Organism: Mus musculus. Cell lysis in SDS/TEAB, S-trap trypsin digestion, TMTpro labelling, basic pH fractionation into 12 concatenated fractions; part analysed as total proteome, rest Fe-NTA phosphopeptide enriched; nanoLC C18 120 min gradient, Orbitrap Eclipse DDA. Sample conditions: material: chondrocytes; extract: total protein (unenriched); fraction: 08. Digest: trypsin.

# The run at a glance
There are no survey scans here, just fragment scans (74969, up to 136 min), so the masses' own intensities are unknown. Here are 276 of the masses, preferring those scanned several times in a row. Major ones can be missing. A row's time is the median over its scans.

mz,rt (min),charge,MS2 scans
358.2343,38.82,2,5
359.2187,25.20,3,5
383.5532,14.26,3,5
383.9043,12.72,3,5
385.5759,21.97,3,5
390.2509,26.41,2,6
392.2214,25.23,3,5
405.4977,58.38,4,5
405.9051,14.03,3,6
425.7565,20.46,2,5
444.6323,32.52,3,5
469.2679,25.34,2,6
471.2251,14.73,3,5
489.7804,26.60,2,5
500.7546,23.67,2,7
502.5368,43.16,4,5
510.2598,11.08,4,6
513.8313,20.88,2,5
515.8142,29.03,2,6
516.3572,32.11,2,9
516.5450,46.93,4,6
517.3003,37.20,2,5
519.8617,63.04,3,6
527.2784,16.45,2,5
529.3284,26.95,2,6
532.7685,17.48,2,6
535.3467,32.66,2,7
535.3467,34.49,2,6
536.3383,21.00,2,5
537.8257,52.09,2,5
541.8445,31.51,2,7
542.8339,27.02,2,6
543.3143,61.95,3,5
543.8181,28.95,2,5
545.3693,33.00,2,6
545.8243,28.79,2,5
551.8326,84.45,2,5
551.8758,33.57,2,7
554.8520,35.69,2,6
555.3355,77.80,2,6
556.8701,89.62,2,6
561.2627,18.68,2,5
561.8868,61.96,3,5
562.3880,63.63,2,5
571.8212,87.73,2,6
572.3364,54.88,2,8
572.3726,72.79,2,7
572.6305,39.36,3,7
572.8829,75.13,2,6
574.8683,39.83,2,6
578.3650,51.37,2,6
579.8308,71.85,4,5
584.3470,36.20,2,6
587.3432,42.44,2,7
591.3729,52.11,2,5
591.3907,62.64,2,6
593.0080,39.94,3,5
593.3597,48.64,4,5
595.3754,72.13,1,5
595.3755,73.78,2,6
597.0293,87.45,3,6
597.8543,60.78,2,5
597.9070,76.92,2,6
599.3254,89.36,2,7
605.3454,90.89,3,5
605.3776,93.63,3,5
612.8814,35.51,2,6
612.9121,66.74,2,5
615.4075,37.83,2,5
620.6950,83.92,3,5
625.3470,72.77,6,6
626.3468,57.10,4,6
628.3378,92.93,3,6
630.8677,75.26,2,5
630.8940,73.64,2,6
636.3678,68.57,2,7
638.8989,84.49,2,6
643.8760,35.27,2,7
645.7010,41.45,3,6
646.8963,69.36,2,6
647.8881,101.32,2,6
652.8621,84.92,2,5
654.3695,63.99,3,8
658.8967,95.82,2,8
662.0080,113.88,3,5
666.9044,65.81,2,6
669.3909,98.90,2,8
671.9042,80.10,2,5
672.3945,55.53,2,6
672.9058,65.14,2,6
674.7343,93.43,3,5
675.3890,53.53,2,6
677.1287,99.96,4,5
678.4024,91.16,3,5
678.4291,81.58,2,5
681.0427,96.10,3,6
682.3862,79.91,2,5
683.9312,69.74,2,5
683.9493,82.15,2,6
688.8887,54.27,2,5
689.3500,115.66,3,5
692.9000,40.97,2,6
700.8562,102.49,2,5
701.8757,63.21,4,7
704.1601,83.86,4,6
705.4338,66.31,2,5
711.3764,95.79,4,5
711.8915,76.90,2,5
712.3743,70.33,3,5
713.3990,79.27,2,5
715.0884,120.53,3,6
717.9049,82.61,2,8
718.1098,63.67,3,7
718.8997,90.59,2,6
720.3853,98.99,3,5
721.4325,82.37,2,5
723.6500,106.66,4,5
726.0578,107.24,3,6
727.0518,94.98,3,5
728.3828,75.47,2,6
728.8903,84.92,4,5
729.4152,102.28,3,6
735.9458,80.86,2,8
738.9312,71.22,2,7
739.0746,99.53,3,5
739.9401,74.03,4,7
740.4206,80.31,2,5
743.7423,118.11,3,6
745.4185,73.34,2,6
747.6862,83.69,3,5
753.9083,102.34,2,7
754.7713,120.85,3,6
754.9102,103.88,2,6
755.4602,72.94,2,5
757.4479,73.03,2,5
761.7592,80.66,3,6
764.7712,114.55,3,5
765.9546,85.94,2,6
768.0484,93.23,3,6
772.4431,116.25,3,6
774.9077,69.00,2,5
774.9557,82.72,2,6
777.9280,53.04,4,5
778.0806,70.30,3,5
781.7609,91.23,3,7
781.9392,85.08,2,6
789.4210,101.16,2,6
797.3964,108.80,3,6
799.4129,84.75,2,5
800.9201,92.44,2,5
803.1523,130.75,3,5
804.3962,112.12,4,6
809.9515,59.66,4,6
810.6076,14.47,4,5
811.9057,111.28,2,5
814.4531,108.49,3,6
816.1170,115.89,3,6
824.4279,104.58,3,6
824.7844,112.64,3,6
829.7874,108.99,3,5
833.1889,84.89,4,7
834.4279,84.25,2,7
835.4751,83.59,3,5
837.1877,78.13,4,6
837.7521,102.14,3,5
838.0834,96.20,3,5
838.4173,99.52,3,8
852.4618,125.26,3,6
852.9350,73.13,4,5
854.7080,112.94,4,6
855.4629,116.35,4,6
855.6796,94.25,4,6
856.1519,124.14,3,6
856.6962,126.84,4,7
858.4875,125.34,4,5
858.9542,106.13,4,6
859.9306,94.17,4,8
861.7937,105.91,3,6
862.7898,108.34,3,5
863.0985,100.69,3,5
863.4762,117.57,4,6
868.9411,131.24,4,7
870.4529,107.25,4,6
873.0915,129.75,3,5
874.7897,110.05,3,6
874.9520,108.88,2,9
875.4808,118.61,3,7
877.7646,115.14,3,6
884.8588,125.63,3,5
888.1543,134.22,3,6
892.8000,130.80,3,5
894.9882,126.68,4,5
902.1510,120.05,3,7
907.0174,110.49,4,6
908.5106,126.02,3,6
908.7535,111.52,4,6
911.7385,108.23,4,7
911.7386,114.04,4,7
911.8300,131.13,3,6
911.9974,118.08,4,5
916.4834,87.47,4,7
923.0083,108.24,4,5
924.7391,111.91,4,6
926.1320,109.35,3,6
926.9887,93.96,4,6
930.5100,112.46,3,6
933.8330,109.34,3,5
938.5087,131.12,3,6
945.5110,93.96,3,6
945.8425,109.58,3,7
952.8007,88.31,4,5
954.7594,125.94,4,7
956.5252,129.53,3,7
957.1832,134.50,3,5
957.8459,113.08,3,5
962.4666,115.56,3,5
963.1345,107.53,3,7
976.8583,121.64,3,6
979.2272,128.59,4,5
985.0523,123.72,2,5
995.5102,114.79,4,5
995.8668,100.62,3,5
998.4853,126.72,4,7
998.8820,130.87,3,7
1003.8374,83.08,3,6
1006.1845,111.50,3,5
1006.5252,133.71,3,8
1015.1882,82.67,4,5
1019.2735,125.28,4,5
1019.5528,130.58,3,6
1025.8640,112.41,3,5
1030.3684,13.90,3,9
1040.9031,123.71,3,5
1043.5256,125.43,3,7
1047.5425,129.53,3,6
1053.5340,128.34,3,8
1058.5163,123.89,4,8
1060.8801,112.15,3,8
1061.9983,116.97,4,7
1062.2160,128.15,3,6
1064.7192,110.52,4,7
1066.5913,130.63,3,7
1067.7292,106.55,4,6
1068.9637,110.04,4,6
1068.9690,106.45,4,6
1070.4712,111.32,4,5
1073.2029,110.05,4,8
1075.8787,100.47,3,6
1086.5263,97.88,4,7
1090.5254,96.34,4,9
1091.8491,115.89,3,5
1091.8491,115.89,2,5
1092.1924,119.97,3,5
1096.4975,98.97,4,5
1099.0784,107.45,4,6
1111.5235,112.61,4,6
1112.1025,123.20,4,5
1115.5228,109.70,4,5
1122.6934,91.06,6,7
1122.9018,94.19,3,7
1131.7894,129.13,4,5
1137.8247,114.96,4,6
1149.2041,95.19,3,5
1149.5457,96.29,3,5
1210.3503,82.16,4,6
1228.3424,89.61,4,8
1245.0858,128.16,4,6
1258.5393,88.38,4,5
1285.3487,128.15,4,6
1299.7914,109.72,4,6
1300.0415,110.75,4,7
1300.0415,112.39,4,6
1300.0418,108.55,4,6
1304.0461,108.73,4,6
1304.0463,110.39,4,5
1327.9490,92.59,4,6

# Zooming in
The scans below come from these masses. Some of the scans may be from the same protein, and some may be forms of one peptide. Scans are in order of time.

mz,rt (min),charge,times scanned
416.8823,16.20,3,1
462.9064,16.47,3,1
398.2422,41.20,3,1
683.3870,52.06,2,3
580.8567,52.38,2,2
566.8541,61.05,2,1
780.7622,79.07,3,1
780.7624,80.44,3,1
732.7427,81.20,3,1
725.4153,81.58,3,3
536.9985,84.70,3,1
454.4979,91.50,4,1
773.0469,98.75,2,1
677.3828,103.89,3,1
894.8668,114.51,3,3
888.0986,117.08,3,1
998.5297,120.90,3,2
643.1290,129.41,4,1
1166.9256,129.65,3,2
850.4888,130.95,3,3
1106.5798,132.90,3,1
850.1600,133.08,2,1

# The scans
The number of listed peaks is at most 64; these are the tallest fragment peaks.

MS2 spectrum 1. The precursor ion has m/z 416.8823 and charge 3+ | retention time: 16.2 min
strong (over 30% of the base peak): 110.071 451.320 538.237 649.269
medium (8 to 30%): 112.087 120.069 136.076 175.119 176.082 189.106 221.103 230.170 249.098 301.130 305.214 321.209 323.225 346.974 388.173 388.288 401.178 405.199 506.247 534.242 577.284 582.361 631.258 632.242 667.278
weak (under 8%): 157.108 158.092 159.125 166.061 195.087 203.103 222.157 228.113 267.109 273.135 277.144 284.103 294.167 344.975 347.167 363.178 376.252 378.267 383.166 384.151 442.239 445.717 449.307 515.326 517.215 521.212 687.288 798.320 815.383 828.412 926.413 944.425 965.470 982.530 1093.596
Fragment assignments: imm H = 110.071, imm R-NH3 = 112.087, b3-H2O++ = 203.103, b2-H2O = 249.098, b2 = 267.109, int HR = 294.167, whole tag = 305.214, int RED-H2O = 383.166, int RED = 401.178, b3-H2O = 405.199, y1 = 451.320, b4-H2O = 534.242, int HRED = 538.237, y2 = 582.361, b5-H2O = 649.269, b5 = 667.278, b6 = 798.320, y5 = 982.530
Candidate: EHREDMK[TMTpro] (80%)

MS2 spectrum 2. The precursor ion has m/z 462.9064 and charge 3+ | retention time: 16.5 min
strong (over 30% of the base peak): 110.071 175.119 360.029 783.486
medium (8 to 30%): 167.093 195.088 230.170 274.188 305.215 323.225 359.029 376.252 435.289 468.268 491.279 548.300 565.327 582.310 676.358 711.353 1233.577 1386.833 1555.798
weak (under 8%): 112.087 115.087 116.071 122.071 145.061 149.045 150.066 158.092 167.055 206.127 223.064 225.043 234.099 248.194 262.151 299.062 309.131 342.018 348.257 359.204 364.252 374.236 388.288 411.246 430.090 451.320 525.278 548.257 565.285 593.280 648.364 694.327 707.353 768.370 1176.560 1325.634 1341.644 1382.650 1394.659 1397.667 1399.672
Fragment assignments: imm H = 110.071, imm R-NH3 = 112.087, y1-NH3 = 158.092, int GH-CO = 167.093, y1 = 175.119, int GH = 195.088, y3++ = 206.127, y2 = 274.188, whole tag = 305.215, int NGH = 309.131, a1 = 348.257, b1 = 376.252, y3 = 411.246, y4 = 468.268, b2 = 491.279, b8-H2O++ = 548.257, b3 = 548.300, y5-NH3 = 565.285, y5 = 582.310, a4 = 648.364, b4 = 676.358, y6-NH3 = 694.327, y6 = 711.353
Candidate: [TMTpro]-AN[Deamidated]GQENGHVR (99%)

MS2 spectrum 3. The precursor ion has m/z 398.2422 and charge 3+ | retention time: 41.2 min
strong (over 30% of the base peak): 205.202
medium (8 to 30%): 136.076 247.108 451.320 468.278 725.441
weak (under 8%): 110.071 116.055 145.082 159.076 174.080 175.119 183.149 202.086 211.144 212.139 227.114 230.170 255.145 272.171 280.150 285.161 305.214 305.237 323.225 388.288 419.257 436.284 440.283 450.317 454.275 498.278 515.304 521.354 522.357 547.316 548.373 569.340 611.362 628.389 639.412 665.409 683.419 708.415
Fragment assignments: imm Y = 136.076, y1 = 175.119, y2-NH3 = 255.145, y2 = 272.171, whole tag = 305.214, a1 = 440.283, int PISR = 454.275, b1 = 468.278, y4-NH3 = 498.278, y4 = 515.304, b2-H2O = 547.316, y5-NH3 = 611.362, y5 = 628.389, y6-NH3 = 708.415, y6 = 725.441
Candidate: [TMTpro]-YPISRPR (99%)

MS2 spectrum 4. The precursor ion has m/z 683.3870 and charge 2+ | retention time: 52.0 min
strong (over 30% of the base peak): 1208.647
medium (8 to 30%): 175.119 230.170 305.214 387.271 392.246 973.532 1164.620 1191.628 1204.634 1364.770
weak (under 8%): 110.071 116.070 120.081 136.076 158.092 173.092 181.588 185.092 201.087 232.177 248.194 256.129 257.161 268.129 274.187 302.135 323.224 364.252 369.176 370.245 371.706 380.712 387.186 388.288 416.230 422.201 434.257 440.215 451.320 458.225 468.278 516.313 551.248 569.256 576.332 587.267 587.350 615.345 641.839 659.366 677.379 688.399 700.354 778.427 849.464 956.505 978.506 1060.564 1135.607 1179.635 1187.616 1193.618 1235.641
Fragment assignments: y1-NH3 = 158.092, y1 = 175.119, y2-NH3 = 257.161, y2 = 274.187, int TAE = 302.135, whole tag = 305.214, a1 = 364.252, y3-NH3 = 370.245, int PSTT = 387.186, y3 = 387.271, b1 = 392.246, int PSTTA = 458.225, y4 = 516.313, b3 = 576.332, int PSTTAE = 587.267, y5 = 587.350, b4-H2O = 659.366, b4 = 677.379, y6 = 688.399, b5 = 778.427, b6 = 849.464, y9-NH3 = 956.505, y9 = 973.532, b7 = 978.506, prec = 1364.770
Candidate: [TMTpro]-SPSTTAELVR at M+1 (90%)

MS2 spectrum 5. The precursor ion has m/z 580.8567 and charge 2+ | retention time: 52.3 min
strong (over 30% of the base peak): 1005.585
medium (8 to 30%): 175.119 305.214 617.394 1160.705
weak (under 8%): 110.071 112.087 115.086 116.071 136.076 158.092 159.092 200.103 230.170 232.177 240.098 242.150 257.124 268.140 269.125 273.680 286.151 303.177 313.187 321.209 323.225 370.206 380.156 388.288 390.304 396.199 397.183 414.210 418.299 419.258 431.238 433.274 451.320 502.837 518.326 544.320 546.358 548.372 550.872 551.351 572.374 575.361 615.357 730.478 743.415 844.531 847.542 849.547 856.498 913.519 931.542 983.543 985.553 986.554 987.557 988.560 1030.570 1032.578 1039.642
Fragment assignments: imm R-NH3 = 112.087, y1-NH3 = 158.092, y1 = 175.119, y2-NH3 = 286.151, y2 = 303.177, whole tag = 305.214, int QAI = 313.187, int IQQ = 370.206, a1 = 390.304, y3-NH3 = 414.210, b1 = 418.299, y3 = 431.238, y4 = 544.320, b2 = 546.358, y5 = 615.357, b3 = 617.394, b4 = 730.478, y6 = 743.415, prec = 1160.705
Candidate: [TMTpro]-LQAIQQR (99%)

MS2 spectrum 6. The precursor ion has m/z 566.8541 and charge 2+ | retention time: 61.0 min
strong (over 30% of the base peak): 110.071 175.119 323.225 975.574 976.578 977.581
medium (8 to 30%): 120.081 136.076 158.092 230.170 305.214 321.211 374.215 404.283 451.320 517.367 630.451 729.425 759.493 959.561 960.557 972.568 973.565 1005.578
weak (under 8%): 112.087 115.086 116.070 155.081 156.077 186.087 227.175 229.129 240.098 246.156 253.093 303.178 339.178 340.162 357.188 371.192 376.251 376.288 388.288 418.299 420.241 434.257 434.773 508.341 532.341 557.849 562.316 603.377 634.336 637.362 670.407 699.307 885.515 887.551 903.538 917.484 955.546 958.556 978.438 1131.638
Fragment assignments: imm R-NH3 = 112.087, y1-NH3 = 158.092, y1 = 175.119, y2-NH3 = 229.129, y2 = 246.156, whole tag = 305.214, y3-NH3 = 357.188, int LEQ = 371.192, y3 = 374.215, a1 = 376.288, b1 = 404.283, b2 = 517.367, prec-H2O++ = 557.849, b3 = 630.451, y6 = 729.425, b4 = 759.493, b5 = 887.551
Candidate: [TMTpro]-VLLEQAR (99%)

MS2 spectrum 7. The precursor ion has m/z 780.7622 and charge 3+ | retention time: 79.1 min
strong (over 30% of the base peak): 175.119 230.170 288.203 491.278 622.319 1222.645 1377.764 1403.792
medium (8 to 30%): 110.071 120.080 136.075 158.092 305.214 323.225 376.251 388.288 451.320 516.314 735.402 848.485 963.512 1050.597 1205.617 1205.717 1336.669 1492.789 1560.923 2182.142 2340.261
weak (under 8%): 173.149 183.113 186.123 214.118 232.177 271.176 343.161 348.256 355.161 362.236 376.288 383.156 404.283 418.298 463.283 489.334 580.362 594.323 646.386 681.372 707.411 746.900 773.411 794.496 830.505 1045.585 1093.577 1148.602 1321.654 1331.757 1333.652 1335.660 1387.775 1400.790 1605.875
Fragment assignments: y1-NH3 = 158.092, y1 = 175.119, y2-NH3 = 271.176, y2 = 288.203, whole tag = 305.214, b1 = 362.236, a2 = 463.283, b2 = 491.278, y4 = 516.314, a3 = 594.323, b3 = 622.319, a4 = 707.411, b4 = 735.402, y10++ = 746.900, y6 = 773.411, b5 = 848.485, b6 = 963.512, y7 = 1205.717, y9 = 1377.764, y10 = 1492.789, y11 = 1605.875, prec = 2340.261
Candidate: [TMTpro]-GEMLLN[Deamidated]GDK[TMTpro]QEVEIR (99%)

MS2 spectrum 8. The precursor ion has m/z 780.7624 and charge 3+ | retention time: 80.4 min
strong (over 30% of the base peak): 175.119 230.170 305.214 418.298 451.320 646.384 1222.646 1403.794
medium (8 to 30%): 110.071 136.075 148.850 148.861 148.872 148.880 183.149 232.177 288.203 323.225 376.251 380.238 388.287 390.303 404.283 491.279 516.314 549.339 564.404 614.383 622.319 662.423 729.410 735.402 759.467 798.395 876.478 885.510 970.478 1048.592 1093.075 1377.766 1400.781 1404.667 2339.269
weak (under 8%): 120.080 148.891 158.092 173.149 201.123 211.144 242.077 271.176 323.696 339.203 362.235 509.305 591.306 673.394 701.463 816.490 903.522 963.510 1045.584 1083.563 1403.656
The same precursor as scan 7. The peaks in common include that scan's b2, b3, b4, b6, y1, y2, y4 and y9.
Fragment assignments: y1-NH3 = 158.092, y1 = 175.119, y2-NH3 = 271.176, y2 = 288.203, whole tag = 305.214, b1 = 362.235, b2 = 491.279, y4 = 516.314, b3 = 622.319, b4 = 735.402, b6 = 963.510, y9 = 1377.766
Candidate: [TMTpro]-GEMLLN[Deamidated]GDK[TMTpro]QEVEIR (98%)

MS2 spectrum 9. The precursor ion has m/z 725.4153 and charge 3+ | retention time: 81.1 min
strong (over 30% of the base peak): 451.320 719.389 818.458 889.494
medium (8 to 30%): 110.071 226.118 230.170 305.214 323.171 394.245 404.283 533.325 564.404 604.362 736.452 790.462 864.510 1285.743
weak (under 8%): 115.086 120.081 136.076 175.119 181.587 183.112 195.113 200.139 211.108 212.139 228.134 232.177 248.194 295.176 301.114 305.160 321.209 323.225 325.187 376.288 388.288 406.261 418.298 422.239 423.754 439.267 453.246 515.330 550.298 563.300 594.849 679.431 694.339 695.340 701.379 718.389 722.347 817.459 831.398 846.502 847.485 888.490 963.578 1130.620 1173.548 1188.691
Fragment assignments: int PP = 195.113, int QV-CO = 200.139, int PQ = 226.118, int QV = 228.134, int QGD = 301.114, whole tag = 305.214, int PPQ = 323.171, int PQV = 325.187, a1 = 376.288, b1 = 404.283, int PPQV = 422.239, y5-H2O++ = 423.754, y1 = 451.320, int PQVQ = 453.246, b2 = 533.325, int PPQVQ = 550.298, y2 = 564.404, y8++ = 594.849, b3 = 604.362, y3 = 679.431, b4-H2O = 701.379, b4 = 719.389, y4 = 736.452, a5 = 790.462, b5 = 818.458, y5-H2O = 846.502, y5-NH3 = 847.485, y5 = 864.510, b6 = 889.494, y6 = 963.578, y8 = 1188.691, y9 = 1285.743
Candidate: [TMTpro]-VEADVAPPQVQGDLK[TMTpro] (99%)

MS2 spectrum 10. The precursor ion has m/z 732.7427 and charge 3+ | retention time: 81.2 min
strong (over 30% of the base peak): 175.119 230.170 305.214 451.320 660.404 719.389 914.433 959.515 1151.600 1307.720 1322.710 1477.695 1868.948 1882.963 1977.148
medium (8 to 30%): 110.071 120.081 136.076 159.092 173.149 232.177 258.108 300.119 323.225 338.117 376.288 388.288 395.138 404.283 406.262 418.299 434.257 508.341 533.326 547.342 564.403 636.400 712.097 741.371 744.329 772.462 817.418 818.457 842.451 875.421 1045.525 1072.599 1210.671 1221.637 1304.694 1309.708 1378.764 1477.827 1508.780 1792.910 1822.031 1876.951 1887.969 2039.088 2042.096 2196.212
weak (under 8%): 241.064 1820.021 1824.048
Relative to scan 9, the neutral mass is about 21.98 Da heavier. The peaks in common include that scan's b1, b2, b4, b5, y1 and y2. Moved by the same mass: that scan's y8 to 1210.671, y9 to 1307.720.
Fragment assignments: whole tag = 305.214, a1 = 376.288, b1 = 404.283, y1 = 451.320, b2 = 533.326, y2 = 564.403, b4 = 719.389, b5 = 818.457, y8 = 1210.671, y9 = 1307.720, y10 = 1378.764, y11 = 1477.827, prec = 2196.212
Candidate: [TMTpro]-VEADVAPPQVQGDLK[TMTpro] + a sodium ion in place of a proton (+21.982 Da) (site open) (90%)

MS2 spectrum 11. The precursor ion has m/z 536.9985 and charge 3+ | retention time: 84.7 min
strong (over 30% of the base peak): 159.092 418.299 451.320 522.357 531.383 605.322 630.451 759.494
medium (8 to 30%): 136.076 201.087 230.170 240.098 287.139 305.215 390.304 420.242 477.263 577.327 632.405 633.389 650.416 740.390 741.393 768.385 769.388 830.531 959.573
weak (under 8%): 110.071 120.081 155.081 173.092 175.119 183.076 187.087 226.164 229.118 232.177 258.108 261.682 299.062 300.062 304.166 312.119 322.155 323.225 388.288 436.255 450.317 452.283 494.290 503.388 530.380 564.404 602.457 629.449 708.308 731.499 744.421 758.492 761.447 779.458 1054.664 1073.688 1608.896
Fragment assignments: int EA-CO = 173.092, int EA-H2O = 183.076, int EA = 201.087, y1++ = 226.164, int VE = 229.118, int EQ-H2O = 240.098, int EQ = 258.108, y2++ = 261.682, whole tag = 305.215, a1 = 390.304, b1 = 418.299, y1 = 451.320, a2 = 503.388, y2 = 522.357, b2 = 531.383, a3 = 602.457, b3 = 630.451, y3-H2O = 632.405, y3-NH3 = 633.389, y3 = 650.416, a4 = 731.499, b4 = 759.494, y4-H2O = 761.447, y4 = 779.458, b5 = 830.531, b6 = 959.573
Candidate: [TMTpro]-LLVEAEQAK[TMTpro] (99%)

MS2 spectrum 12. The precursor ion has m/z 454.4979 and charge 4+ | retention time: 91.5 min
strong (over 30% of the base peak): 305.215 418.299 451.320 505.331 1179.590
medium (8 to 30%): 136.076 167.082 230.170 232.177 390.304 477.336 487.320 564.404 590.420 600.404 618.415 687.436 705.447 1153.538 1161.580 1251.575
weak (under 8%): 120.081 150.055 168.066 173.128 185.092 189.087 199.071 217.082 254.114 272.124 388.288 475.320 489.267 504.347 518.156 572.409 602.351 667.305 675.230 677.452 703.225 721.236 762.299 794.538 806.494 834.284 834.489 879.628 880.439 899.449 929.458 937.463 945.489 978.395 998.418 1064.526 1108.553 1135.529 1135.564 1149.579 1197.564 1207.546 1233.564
Fragment assignments: imm Y = 136.076, int SE-CO = 189.087, int SE-H2O = 199.071, int SE = 217.082, whole tag = 305.215, a1 = 390.304, b1 = 418.299, y1 = 451.320, a2 = 477.336, b2-H2O = 487.320, b2 = 505.331, y2 = 564.404, a3 = 590.420, b3-H2O = 600.404, b3 = 618.415, a4 = 677.452, b4-H2O = 687.436, b4 = 705.447, a5 = 806.494, b5 = 834.489, y4 = 880.439, y7 = 1197.564, b8-H2O = 1233.564, b8 = 1251.575
Candidate: [TMTpro]-LSISETYDLK[TMTpro] plus a calcium ion in place of two protons (+37.947 Da), site not determined (90%)

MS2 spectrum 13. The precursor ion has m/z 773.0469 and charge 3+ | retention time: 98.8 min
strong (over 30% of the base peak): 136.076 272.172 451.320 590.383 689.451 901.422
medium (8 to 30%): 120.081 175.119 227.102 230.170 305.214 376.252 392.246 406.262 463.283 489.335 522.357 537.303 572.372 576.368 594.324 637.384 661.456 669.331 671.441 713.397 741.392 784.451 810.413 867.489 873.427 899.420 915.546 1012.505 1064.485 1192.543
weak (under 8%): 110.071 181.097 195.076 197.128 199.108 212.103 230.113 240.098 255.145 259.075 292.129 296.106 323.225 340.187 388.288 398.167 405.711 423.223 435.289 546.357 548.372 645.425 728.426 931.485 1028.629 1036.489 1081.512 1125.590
Fragment assignments: imm F = 120.081, imm Y = 136.076, y1 = 175.119, y2-NH3 = 255.145, y2 = 272.172, whole tag = 305.214, int PNAD = 398.167, b1 = 406.262, b2 = 537.303, b3 = 594.324, y6 = 669.331, a4 = 713.397, b4 = 741.392, a5 = 873.427, y8 = 899.420, b5 = 901.422, y9 = 1012.505, a6 = 1036.489, b6 = 1064.485, y10 = 1125.590, b7 = 1192.543
Candidate: [TMTpro]-TMGFC[Carbamidomethyl]YQILTEPNADPR (99%)

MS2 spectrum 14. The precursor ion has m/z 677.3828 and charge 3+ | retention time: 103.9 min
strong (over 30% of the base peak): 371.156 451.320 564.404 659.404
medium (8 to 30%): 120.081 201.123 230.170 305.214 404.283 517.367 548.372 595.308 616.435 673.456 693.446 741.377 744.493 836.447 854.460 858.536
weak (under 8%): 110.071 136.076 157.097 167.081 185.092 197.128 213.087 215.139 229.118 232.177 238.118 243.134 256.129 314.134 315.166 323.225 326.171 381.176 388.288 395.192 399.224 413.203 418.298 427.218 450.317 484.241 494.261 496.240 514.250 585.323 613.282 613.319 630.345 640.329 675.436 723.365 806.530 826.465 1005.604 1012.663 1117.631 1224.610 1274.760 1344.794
Fragment assignments: int PS-CO = 157.097, int PS-H2O = 167.081, int PS = 185.092, int LS = 201.123, int PD = 213.087, int LE-CO = 215.139, int DL = 229.118, int PSA-H2O = 238.118, int LE = 243.134, int PSA = 256.129, whole tag = 305.214, b3 = 314.134, int SVQ = 315.166, int PDL = 326.171, int PSAD = 371.156, a4 = 399.224, int PDLS = 413.203, b4 = 427.218, y1 = 451.320, int PSADL = 484.241, b5-H2O = 496.240, b5 = 514.250, y2 = 564.404, a6 = 585.323, b6-H2O = 595.308, int PSADLE = 613.282, b6 = 613.319, int PDLSVQ = 640.329, y3-H2O = 675.436, y3 = 693.446, b7-H2O = 723.365, b7 = 741.377, y4 = 806.530, a8 = 826.465, b8-H2O = 836.447, b8 = 854.460, b12 = 1224.610
Candidate: TPDLSVQLPSADLELK[TMTpro] (99%)

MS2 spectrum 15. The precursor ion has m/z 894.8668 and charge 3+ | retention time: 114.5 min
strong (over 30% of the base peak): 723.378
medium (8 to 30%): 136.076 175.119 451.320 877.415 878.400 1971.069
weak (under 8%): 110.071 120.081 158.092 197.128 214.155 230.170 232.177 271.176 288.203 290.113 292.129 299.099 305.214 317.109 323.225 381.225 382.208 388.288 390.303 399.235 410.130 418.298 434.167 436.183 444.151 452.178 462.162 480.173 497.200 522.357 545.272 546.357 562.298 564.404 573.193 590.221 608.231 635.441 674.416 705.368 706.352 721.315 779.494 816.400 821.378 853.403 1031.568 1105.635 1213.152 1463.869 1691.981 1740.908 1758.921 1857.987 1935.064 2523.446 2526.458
Fragment assignments: whole tag = 305.214, a1 = 390.303, b1 = 418.298, y1 = 451.320, y2 = 522.357, b2 = 546.357, y3 = 635.441, b3 = 674.416, b6 = 1031.568, b7 = 1463.869, b9 = 1691.981, b11 = 1935.064
Candidate: [TMTpro]-LQQLEDK[TMTpro]LN[Deamidated]NELLAK[TMTpro] (75%); alternatively [TMTpro]-LQQLEDK[TMTpro]LNN[Deamidated]ELLAK[TMTpro] (10%)
Same sequence; the site is what is uncertain.

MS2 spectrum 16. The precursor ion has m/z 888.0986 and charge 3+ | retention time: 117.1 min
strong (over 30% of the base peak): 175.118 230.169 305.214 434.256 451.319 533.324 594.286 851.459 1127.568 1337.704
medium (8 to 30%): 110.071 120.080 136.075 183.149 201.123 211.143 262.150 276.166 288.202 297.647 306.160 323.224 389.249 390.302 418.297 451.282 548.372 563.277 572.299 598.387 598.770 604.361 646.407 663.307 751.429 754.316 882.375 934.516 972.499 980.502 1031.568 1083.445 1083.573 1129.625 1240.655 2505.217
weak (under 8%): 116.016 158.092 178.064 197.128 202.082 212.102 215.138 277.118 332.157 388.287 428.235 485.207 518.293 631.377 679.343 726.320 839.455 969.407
Fragment assignments: imm F = 120.080, imm Y = 136.075, y1-NH3 = 158.092, y1 = 175.118, int PL-CO = 183.149, int TL-H2O = 197.128, int SN = 202.082, int PL = 211.143, int TL = 215.138, int FE = 277.118, y2 = 288.202, whole tag = 305.214, y3 = 389.249, b1 = 434.256, y4 = 518.293, b2 = 594.286, y5 = 631.377, a3 = 726.320, b3 = 754.316, y7 = 851.459, b4 = 882.375, b5 = 969.407, y8 = 980.502, b6 = 1083.445, y9 = 1127.568, y10 = 1240.655, y11 = 1337.704
Candidate: [TMTpro]-EC[Carbamidomethyl]C[Carbamidomethyl]QSNLEPLFEGYIETLR (99%)

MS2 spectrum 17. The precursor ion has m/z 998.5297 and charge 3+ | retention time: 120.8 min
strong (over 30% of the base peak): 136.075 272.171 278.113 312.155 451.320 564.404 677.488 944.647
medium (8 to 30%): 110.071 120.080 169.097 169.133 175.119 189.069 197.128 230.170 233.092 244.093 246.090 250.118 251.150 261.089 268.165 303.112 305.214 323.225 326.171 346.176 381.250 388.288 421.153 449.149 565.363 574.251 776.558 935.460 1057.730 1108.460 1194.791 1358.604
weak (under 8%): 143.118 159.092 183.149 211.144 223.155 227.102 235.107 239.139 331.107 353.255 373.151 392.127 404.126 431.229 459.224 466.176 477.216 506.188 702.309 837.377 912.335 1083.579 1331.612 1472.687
Fragment assignments: imm H = 110.071, imm F = 120.080, imm Y = 136.075, int PA = 169.097, int PV-CO = 169.133, int LP-CO = 183.149, int MG = 189.069, int PV = 197.128, int LP = 211.144, int LH-CO = 223.155, int DQ = 244.093, int NM = 246.090, a2 = 250.118, int LH = 251.150, b2-NH3 = 261.089, int GLP = 268.165, b2 = 278.113, int NMG = 303.112, whole tag = 305.214, int PVD = 312.155, int LPAV = 381.250, b3-NH3 = 392.127, b4-NH3 = 449.149, y1 = 451.320, int PVDF = 459.224, b4 = 466.176, int DFDQ = 506.188, y2 = 564.404, int PVDFD = 574.251, y3 = 677.488, int PVDFDQ = 702.309, y4 = 776.558, y6 = 944.647, y7 = 1057.730, y8 = 1194.791
Candidate: YNMGLPVDFDQYNELHLPAVILK[TMTpro] (90%)

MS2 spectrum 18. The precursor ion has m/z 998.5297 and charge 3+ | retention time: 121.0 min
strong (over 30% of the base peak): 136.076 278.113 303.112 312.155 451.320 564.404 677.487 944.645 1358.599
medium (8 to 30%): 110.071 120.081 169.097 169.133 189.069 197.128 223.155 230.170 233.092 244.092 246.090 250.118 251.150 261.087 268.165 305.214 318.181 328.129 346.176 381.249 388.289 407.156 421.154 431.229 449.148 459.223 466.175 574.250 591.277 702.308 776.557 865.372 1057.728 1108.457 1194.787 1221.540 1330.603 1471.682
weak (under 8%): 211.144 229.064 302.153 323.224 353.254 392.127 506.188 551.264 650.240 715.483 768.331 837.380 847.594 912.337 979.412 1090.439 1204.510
The same precursor as scan 17 and at about the same time. Shared peaks include that scan's b4, y1, y2, y3, y4, y6, y7 and y8.
Fragment assignments: imm H = 110.071, imm F = 120.081, imm Y = 136.076, int PA = 169.097, int PV-CO = 169.133, int MG = 189.069, int PV = 197.128, int LP = 211.144, int LH-CO = 223.155, int DQ = 244.092, int NM = 246.090, a2 = 250.118, int LH = 251.150, b2-NH3 = 261.087, int GLP = 268.165, b2 = 278.113, int MGL = 302.153, int NMG = 303.112, whole tag = 305.214, int PVD = 312.155, int LPAV = 381.249, b3-NH3 = 392.127, int DQY = 407.156, b4-NH3 = 449.148, y1 = 451.320, int PVDF = 459.223, b4 = 466.175, int DFDQ = 506.188, y2 = 564.404, int PVDFD = 574.250, y3 = 677.487, int PVDFDQ = 702.308, y4 = 776.557, y5 = 847.594, y6 = 944.645, y7 = 1057.728, y8 = 1194.787
Candidate: YNMGLPVDFDQYNELHLPAVILK[TMTpro] (90%)

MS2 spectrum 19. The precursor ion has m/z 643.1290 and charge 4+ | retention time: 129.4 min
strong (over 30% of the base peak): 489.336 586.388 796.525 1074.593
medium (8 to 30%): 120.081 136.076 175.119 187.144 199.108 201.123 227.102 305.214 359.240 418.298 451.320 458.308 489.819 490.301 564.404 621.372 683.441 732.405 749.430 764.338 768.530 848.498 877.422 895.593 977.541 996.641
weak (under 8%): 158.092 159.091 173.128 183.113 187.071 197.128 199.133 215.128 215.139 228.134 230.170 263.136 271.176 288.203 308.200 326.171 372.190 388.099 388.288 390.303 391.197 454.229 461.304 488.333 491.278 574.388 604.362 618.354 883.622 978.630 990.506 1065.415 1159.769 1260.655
Fragment assignments: imm Y = 136.076, y1-NH3 = 158.092, int VT-CO = 173.128, y1 = 175.119, int VT-H2O = 183.113, int GE = 187.071, int TL-CO = 187.144, int TL-H2O = 197.128, int EP-CO = 199.108, int VT = 201.123, int TL = 215.139, int EP = 227.102, int VQ = 228.134, y2-NH3 = 271.176, y2 = 288.203, whole tag = 305.214, int PEV = 326.171, y3 = 359.240, a1 = 390.303, int VQY = 391.197, b1 = 418.298, int PEVQ = 454.229, y4 = 458.308, b2 = 489.336, b3 = 586.388, y5 = 621.372, b4 = 683.441, y6-NH3 = 732.405, y6 = 749.430, a5 = 768.530, b5 = 796.525, y7 = 848.498, b6 = 895.593, y8 = 977.541, b7-H2O = 978.630, b7 = 996.641, y9 = 1074.593, y11 = 1260.655
Candidate: [TMTpro]-LAPPLVTLLSGEPEVQYVALR (99%)

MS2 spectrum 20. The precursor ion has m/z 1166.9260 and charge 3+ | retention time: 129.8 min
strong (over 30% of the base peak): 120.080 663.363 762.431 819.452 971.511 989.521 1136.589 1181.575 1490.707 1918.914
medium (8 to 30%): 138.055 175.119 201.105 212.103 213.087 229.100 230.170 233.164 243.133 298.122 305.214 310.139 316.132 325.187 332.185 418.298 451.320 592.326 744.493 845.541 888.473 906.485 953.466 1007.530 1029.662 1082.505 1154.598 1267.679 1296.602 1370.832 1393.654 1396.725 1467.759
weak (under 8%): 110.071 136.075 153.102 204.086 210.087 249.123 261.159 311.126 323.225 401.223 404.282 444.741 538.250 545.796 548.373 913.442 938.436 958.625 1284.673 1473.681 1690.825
Fragment assignments: imm F = 120.080, int PM-CO = 201.105, int PD = 213.087, int PM = 229.100, int FL-CO = 233.164, int LE = 243.133, int TF = 249.123, int FL = 261.159, int PMS-H2O = 298.122, whole tag = 305.214, int PPD = 310.139, int PMS = 316.132, int PPDVE = 538.250, b3 = 592.326, b4 = 663.363, b5 = 762.431, b6 = 819.452, b7-H2O = 888.473, b7 = 906.485, y7 = 953.466, b8-H2O = 989.521, b8 = 1007.530, y8 = 1082.505, b9-H2O = 1136.589, b9 = 1154.598, y9 = 1181.575, b10 = 1267.679, y10 = 1296.602, y11 = 1393.654, b11 = 1396.725, b12 = 1467.759, y12-NH3 = 1473.681, y12 = 1490.707, y14 = 1690.825, y16 = 1918.914
Candidate: [TMTpro]-GTEAVGSTFLEAIPMSLPPDVEFNRPFLC[Carbamidomethyl] (99%)

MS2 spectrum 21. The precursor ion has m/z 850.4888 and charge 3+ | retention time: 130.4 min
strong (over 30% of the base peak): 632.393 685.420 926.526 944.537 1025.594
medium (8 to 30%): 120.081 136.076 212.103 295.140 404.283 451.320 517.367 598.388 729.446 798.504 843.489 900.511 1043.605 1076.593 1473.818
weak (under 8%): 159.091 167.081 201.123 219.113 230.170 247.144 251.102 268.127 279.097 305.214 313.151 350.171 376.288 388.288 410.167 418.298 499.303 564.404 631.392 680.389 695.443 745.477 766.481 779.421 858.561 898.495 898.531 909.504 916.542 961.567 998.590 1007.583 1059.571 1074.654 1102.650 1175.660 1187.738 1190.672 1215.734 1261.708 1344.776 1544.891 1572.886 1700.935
Fragment assignments: imm F = 120.081, imm Y = 136.076, int TV = 201.123, int PN = 212.103, int FA = 219.113, int VF = 247.144, int N[Deamidated]Y-CO = 251.102, int N[Deamidated]Y = 279.097, int PNT-H2O = 295.140, whole tag = 305.214, int PNT = 313.151, a1 = 376.288, b1 = 404.283, y1 = 451.320, b2 = 517.367, y2 = 598.388, b3 = 632.393, y9++ = 680.389, y3 = 685.420, b4 = 729.446, y4 = 798.504, b5 = 843.489, a6 = 916.542, b6-H2O = 926.526, b6 = 944.537, y5 = 961.567, b7-H2O = 1025.594, b7 = 1043.605, y6-NH3 = 1059.571, y6 = 1076.593, y7 = 1175.660, b8 = 1190.672, b9 = 1261.708
Candidate: [TMTpro]-VLDPNTVFALVN[Deamidated]YISFK[TMTpro] (99%)

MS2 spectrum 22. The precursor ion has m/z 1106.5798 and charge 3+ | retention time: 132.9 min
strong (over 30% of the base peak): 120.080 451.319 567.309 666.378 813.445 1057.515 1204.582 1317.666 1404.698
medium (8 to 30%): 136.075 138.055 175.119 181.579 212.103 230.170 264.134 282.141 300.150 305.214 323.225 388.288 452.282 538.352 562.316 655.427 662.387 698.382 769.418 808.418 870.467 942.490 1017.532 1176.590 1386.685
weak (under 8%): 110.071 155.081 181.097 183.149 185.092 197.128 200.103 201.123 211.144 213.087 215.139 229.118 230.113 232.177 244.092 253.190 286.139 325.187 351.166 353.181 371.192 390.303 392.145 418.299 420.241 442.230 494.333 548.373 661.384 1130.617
Fragment assignments: imm F = 120.080, int SP = 185.092, int TL-H2O = 197.128, int AQ = 200.103, int IS = 201.123, int QT-H2O = 212.103, int TL = 215.139, int QT = 230.113, int SPT = 286.139, whole tag = 305.214, int PTTA = 371.192, int FED = 392.145, int PTTAA = 442.230, y1 = 451.319, b1 = 452.282, y2 = 538.352, b2 = 567.309, b3 = 666.378, y3 = 698.382, y4 = 769.418, b4 = 813.445, y5 = 870.467, b5 = 942.490, y6 = 1017.532, b6 = 1057.515, y7 = 1130.617, a7 = 1176.590, b7 = 1204.582, b8 = 1317.666, b9-H2O = 1386.685, b9 = 1404.698
Candidate: [TMTpro]-FDVFEDFISPTTAAQTLLFTAC[Carbamidomethyl]SK[TMTpro] (99%)

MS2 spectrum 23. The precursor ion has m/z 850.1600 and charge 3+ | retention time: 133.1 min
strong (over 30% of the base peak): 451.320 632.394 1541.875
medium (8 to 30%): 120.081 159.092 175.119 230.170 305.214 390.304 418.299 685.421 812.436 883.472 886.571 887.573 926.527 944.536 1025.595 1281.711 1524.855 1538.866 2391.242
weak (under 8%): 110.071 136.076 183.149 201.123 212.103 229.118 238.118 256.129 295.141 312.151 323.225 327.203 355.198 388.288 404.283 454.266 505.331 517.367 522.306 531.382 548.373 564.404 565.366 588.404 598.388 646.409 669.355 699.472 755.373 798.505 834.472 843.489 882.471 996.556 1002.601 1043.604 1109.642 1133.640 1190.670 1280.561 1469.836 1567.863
Compared with scan 21, the neutral mass is about 0.99 Da lighter. Shared peaks include that scan's b5, b6, b7, b8, y1, y2, y3 and y4.
Fragment assignments: imm F = 120.081, imm Y = 136.076, whole tag = 305.214, int LVN = 327.203, b1 = 404.283, y1 = 451.320, b2 = 517.367, y2 = 598.388, b3 = 632.394, y3 = 685.421, y4 = 798.505, b5 = 843.489, b6-H2O = 926.527, b6 = 944.536, b7-H2O = 1025.595, b7 = 1043.604, b8 = 1190.670
Candidate: [TMTpro]-VLDPNTVFALVNYISFK[TMTpro] (99%)

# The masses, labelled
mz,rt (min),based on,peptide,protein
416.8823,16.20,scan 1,EHREDMK[TMTpro] (uncertain),"QNG1, if the peptide is right"
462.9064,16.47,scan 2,[TMTpro]-AN[Deamidated]GQENGHVR,Marcksl1
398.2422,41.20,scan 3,[TMTpro]-YPISRPR,Hapln1
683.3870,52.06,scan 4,[TMTpro]-SPSTTAELVR at M+1,Ahnak2
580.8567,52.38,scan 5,[TMTpro]-LQAIQQR,Hif1an
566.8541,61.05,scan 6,[TMTpro]-VLLEQAR,Ahnak2
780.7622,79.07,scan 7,[TMTpro]-GEMLLN[Deamidated]GDK[TMTpro]QEVEIR,QNG1
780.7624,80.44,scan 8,[TMTpro]-GEMLLN[Deamidated]GDK[TMTpro]QEVEIR,QNG1
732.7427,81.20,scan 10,[TMTpro]-VEADVAPPQVQGDLK[TMTpro] with a sodium ion in place of a proton (+21.982 Da); the site is not settled,Ahnak2
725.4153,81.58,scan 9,[TMTpro]-VEADVAPPQVQGDLK[TMTpro],Ahnak2
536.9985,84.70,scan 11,[TMTpro]-LLVEAEQAK[TMTpro],Hapln1
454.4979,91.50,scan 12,[TMTpro]-LSISETYDLK[TMTpro] with a calcium ion in place of two protons (+37.947 Da); the site is not settled,"SERPINA1 of Bos taurus, a contaminant"
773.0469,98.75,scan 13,[TMTpro]-TMGFC[Carbamidomethyl]YQILTEPNADPR,Ipo7
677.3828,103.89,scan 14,TPDLSVQLPSADLELK[TMTpro],Ahnak2
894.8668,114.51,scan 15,[TMTpro]-LQQLEDK[TMTpro]LN[Deamidated]NELLAK[TMTpro] (uncertain),"SERPINA1 of Bos taurus, a contaminant, if the peptide is right"
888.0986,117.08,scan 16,[TMTpro]-EC[Carbamidomethyl]C[Carbamidomethyl]QSNLEPLFEGYIETLR,-
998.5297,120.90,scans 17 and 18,YNMGLPVDFDQYNELHLPAVILK[TMTpro],Arhgap1
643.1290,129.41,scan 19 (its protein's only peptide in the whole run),[TMTpro]-LAPPLVTLLSGEPEVQYVALR,Ap2b1 (rests on one peptide)
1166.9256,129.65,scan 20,[TMTpro]-GTEAVGSTFLEAIPMSLPPDVEFNRPFLC[Carbamidomethyl],"SERPINA1 of Bos taurus, a contaminant"
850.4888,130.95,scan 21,[TMTpro]-VLDPNTVFALVN[Deamidated]YISFK[TMTpro],"SERPINA1 of Bos taurus, a contaminant"
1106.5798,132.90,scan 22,[TMTpro]-FDVFEDFISPTTAAQTLLFTAC[Carbamidomethyl]SK[TMTpro],Ipo7
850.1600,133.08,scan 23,[TMTpro]-VLDPNTVFALVNYISFK[TMTpro],"SERPINA1 of Bos taurus, a contaminant"

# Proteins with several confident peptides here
- Scans 3 and 11: 2 peptides of Hyaluronan and proteoglycan link protein 1 (Hapln1, Q9QUP5). These scans cover residues 42-50 and 318-324 of its 356 residues.
- Scans 4, 6, 9, 10 and 14: 4 peptides of AHNAK nucleoprotein 2 (Ahnak2, A0A7N9VR94). These scans cover residues 525-555, 2832-2841 and 3482-3488 of its 3501 residues.
- Scans 12, 20, 21 and 23: 3 peptides of Alpha-1-antiproteinase (SERPINA1, P34955, Bos taurus), a common contaminant. These scans cover residues 197-213, 313-322 and 366-394 of its 416 residues. Scan 15 may belong here too.
- Scans 13 and 22: 2 peptides of Importin-7 (Ipo7, Q9EPL8). These scans cover residues 380-403 and 411-427 of its 1038 residues.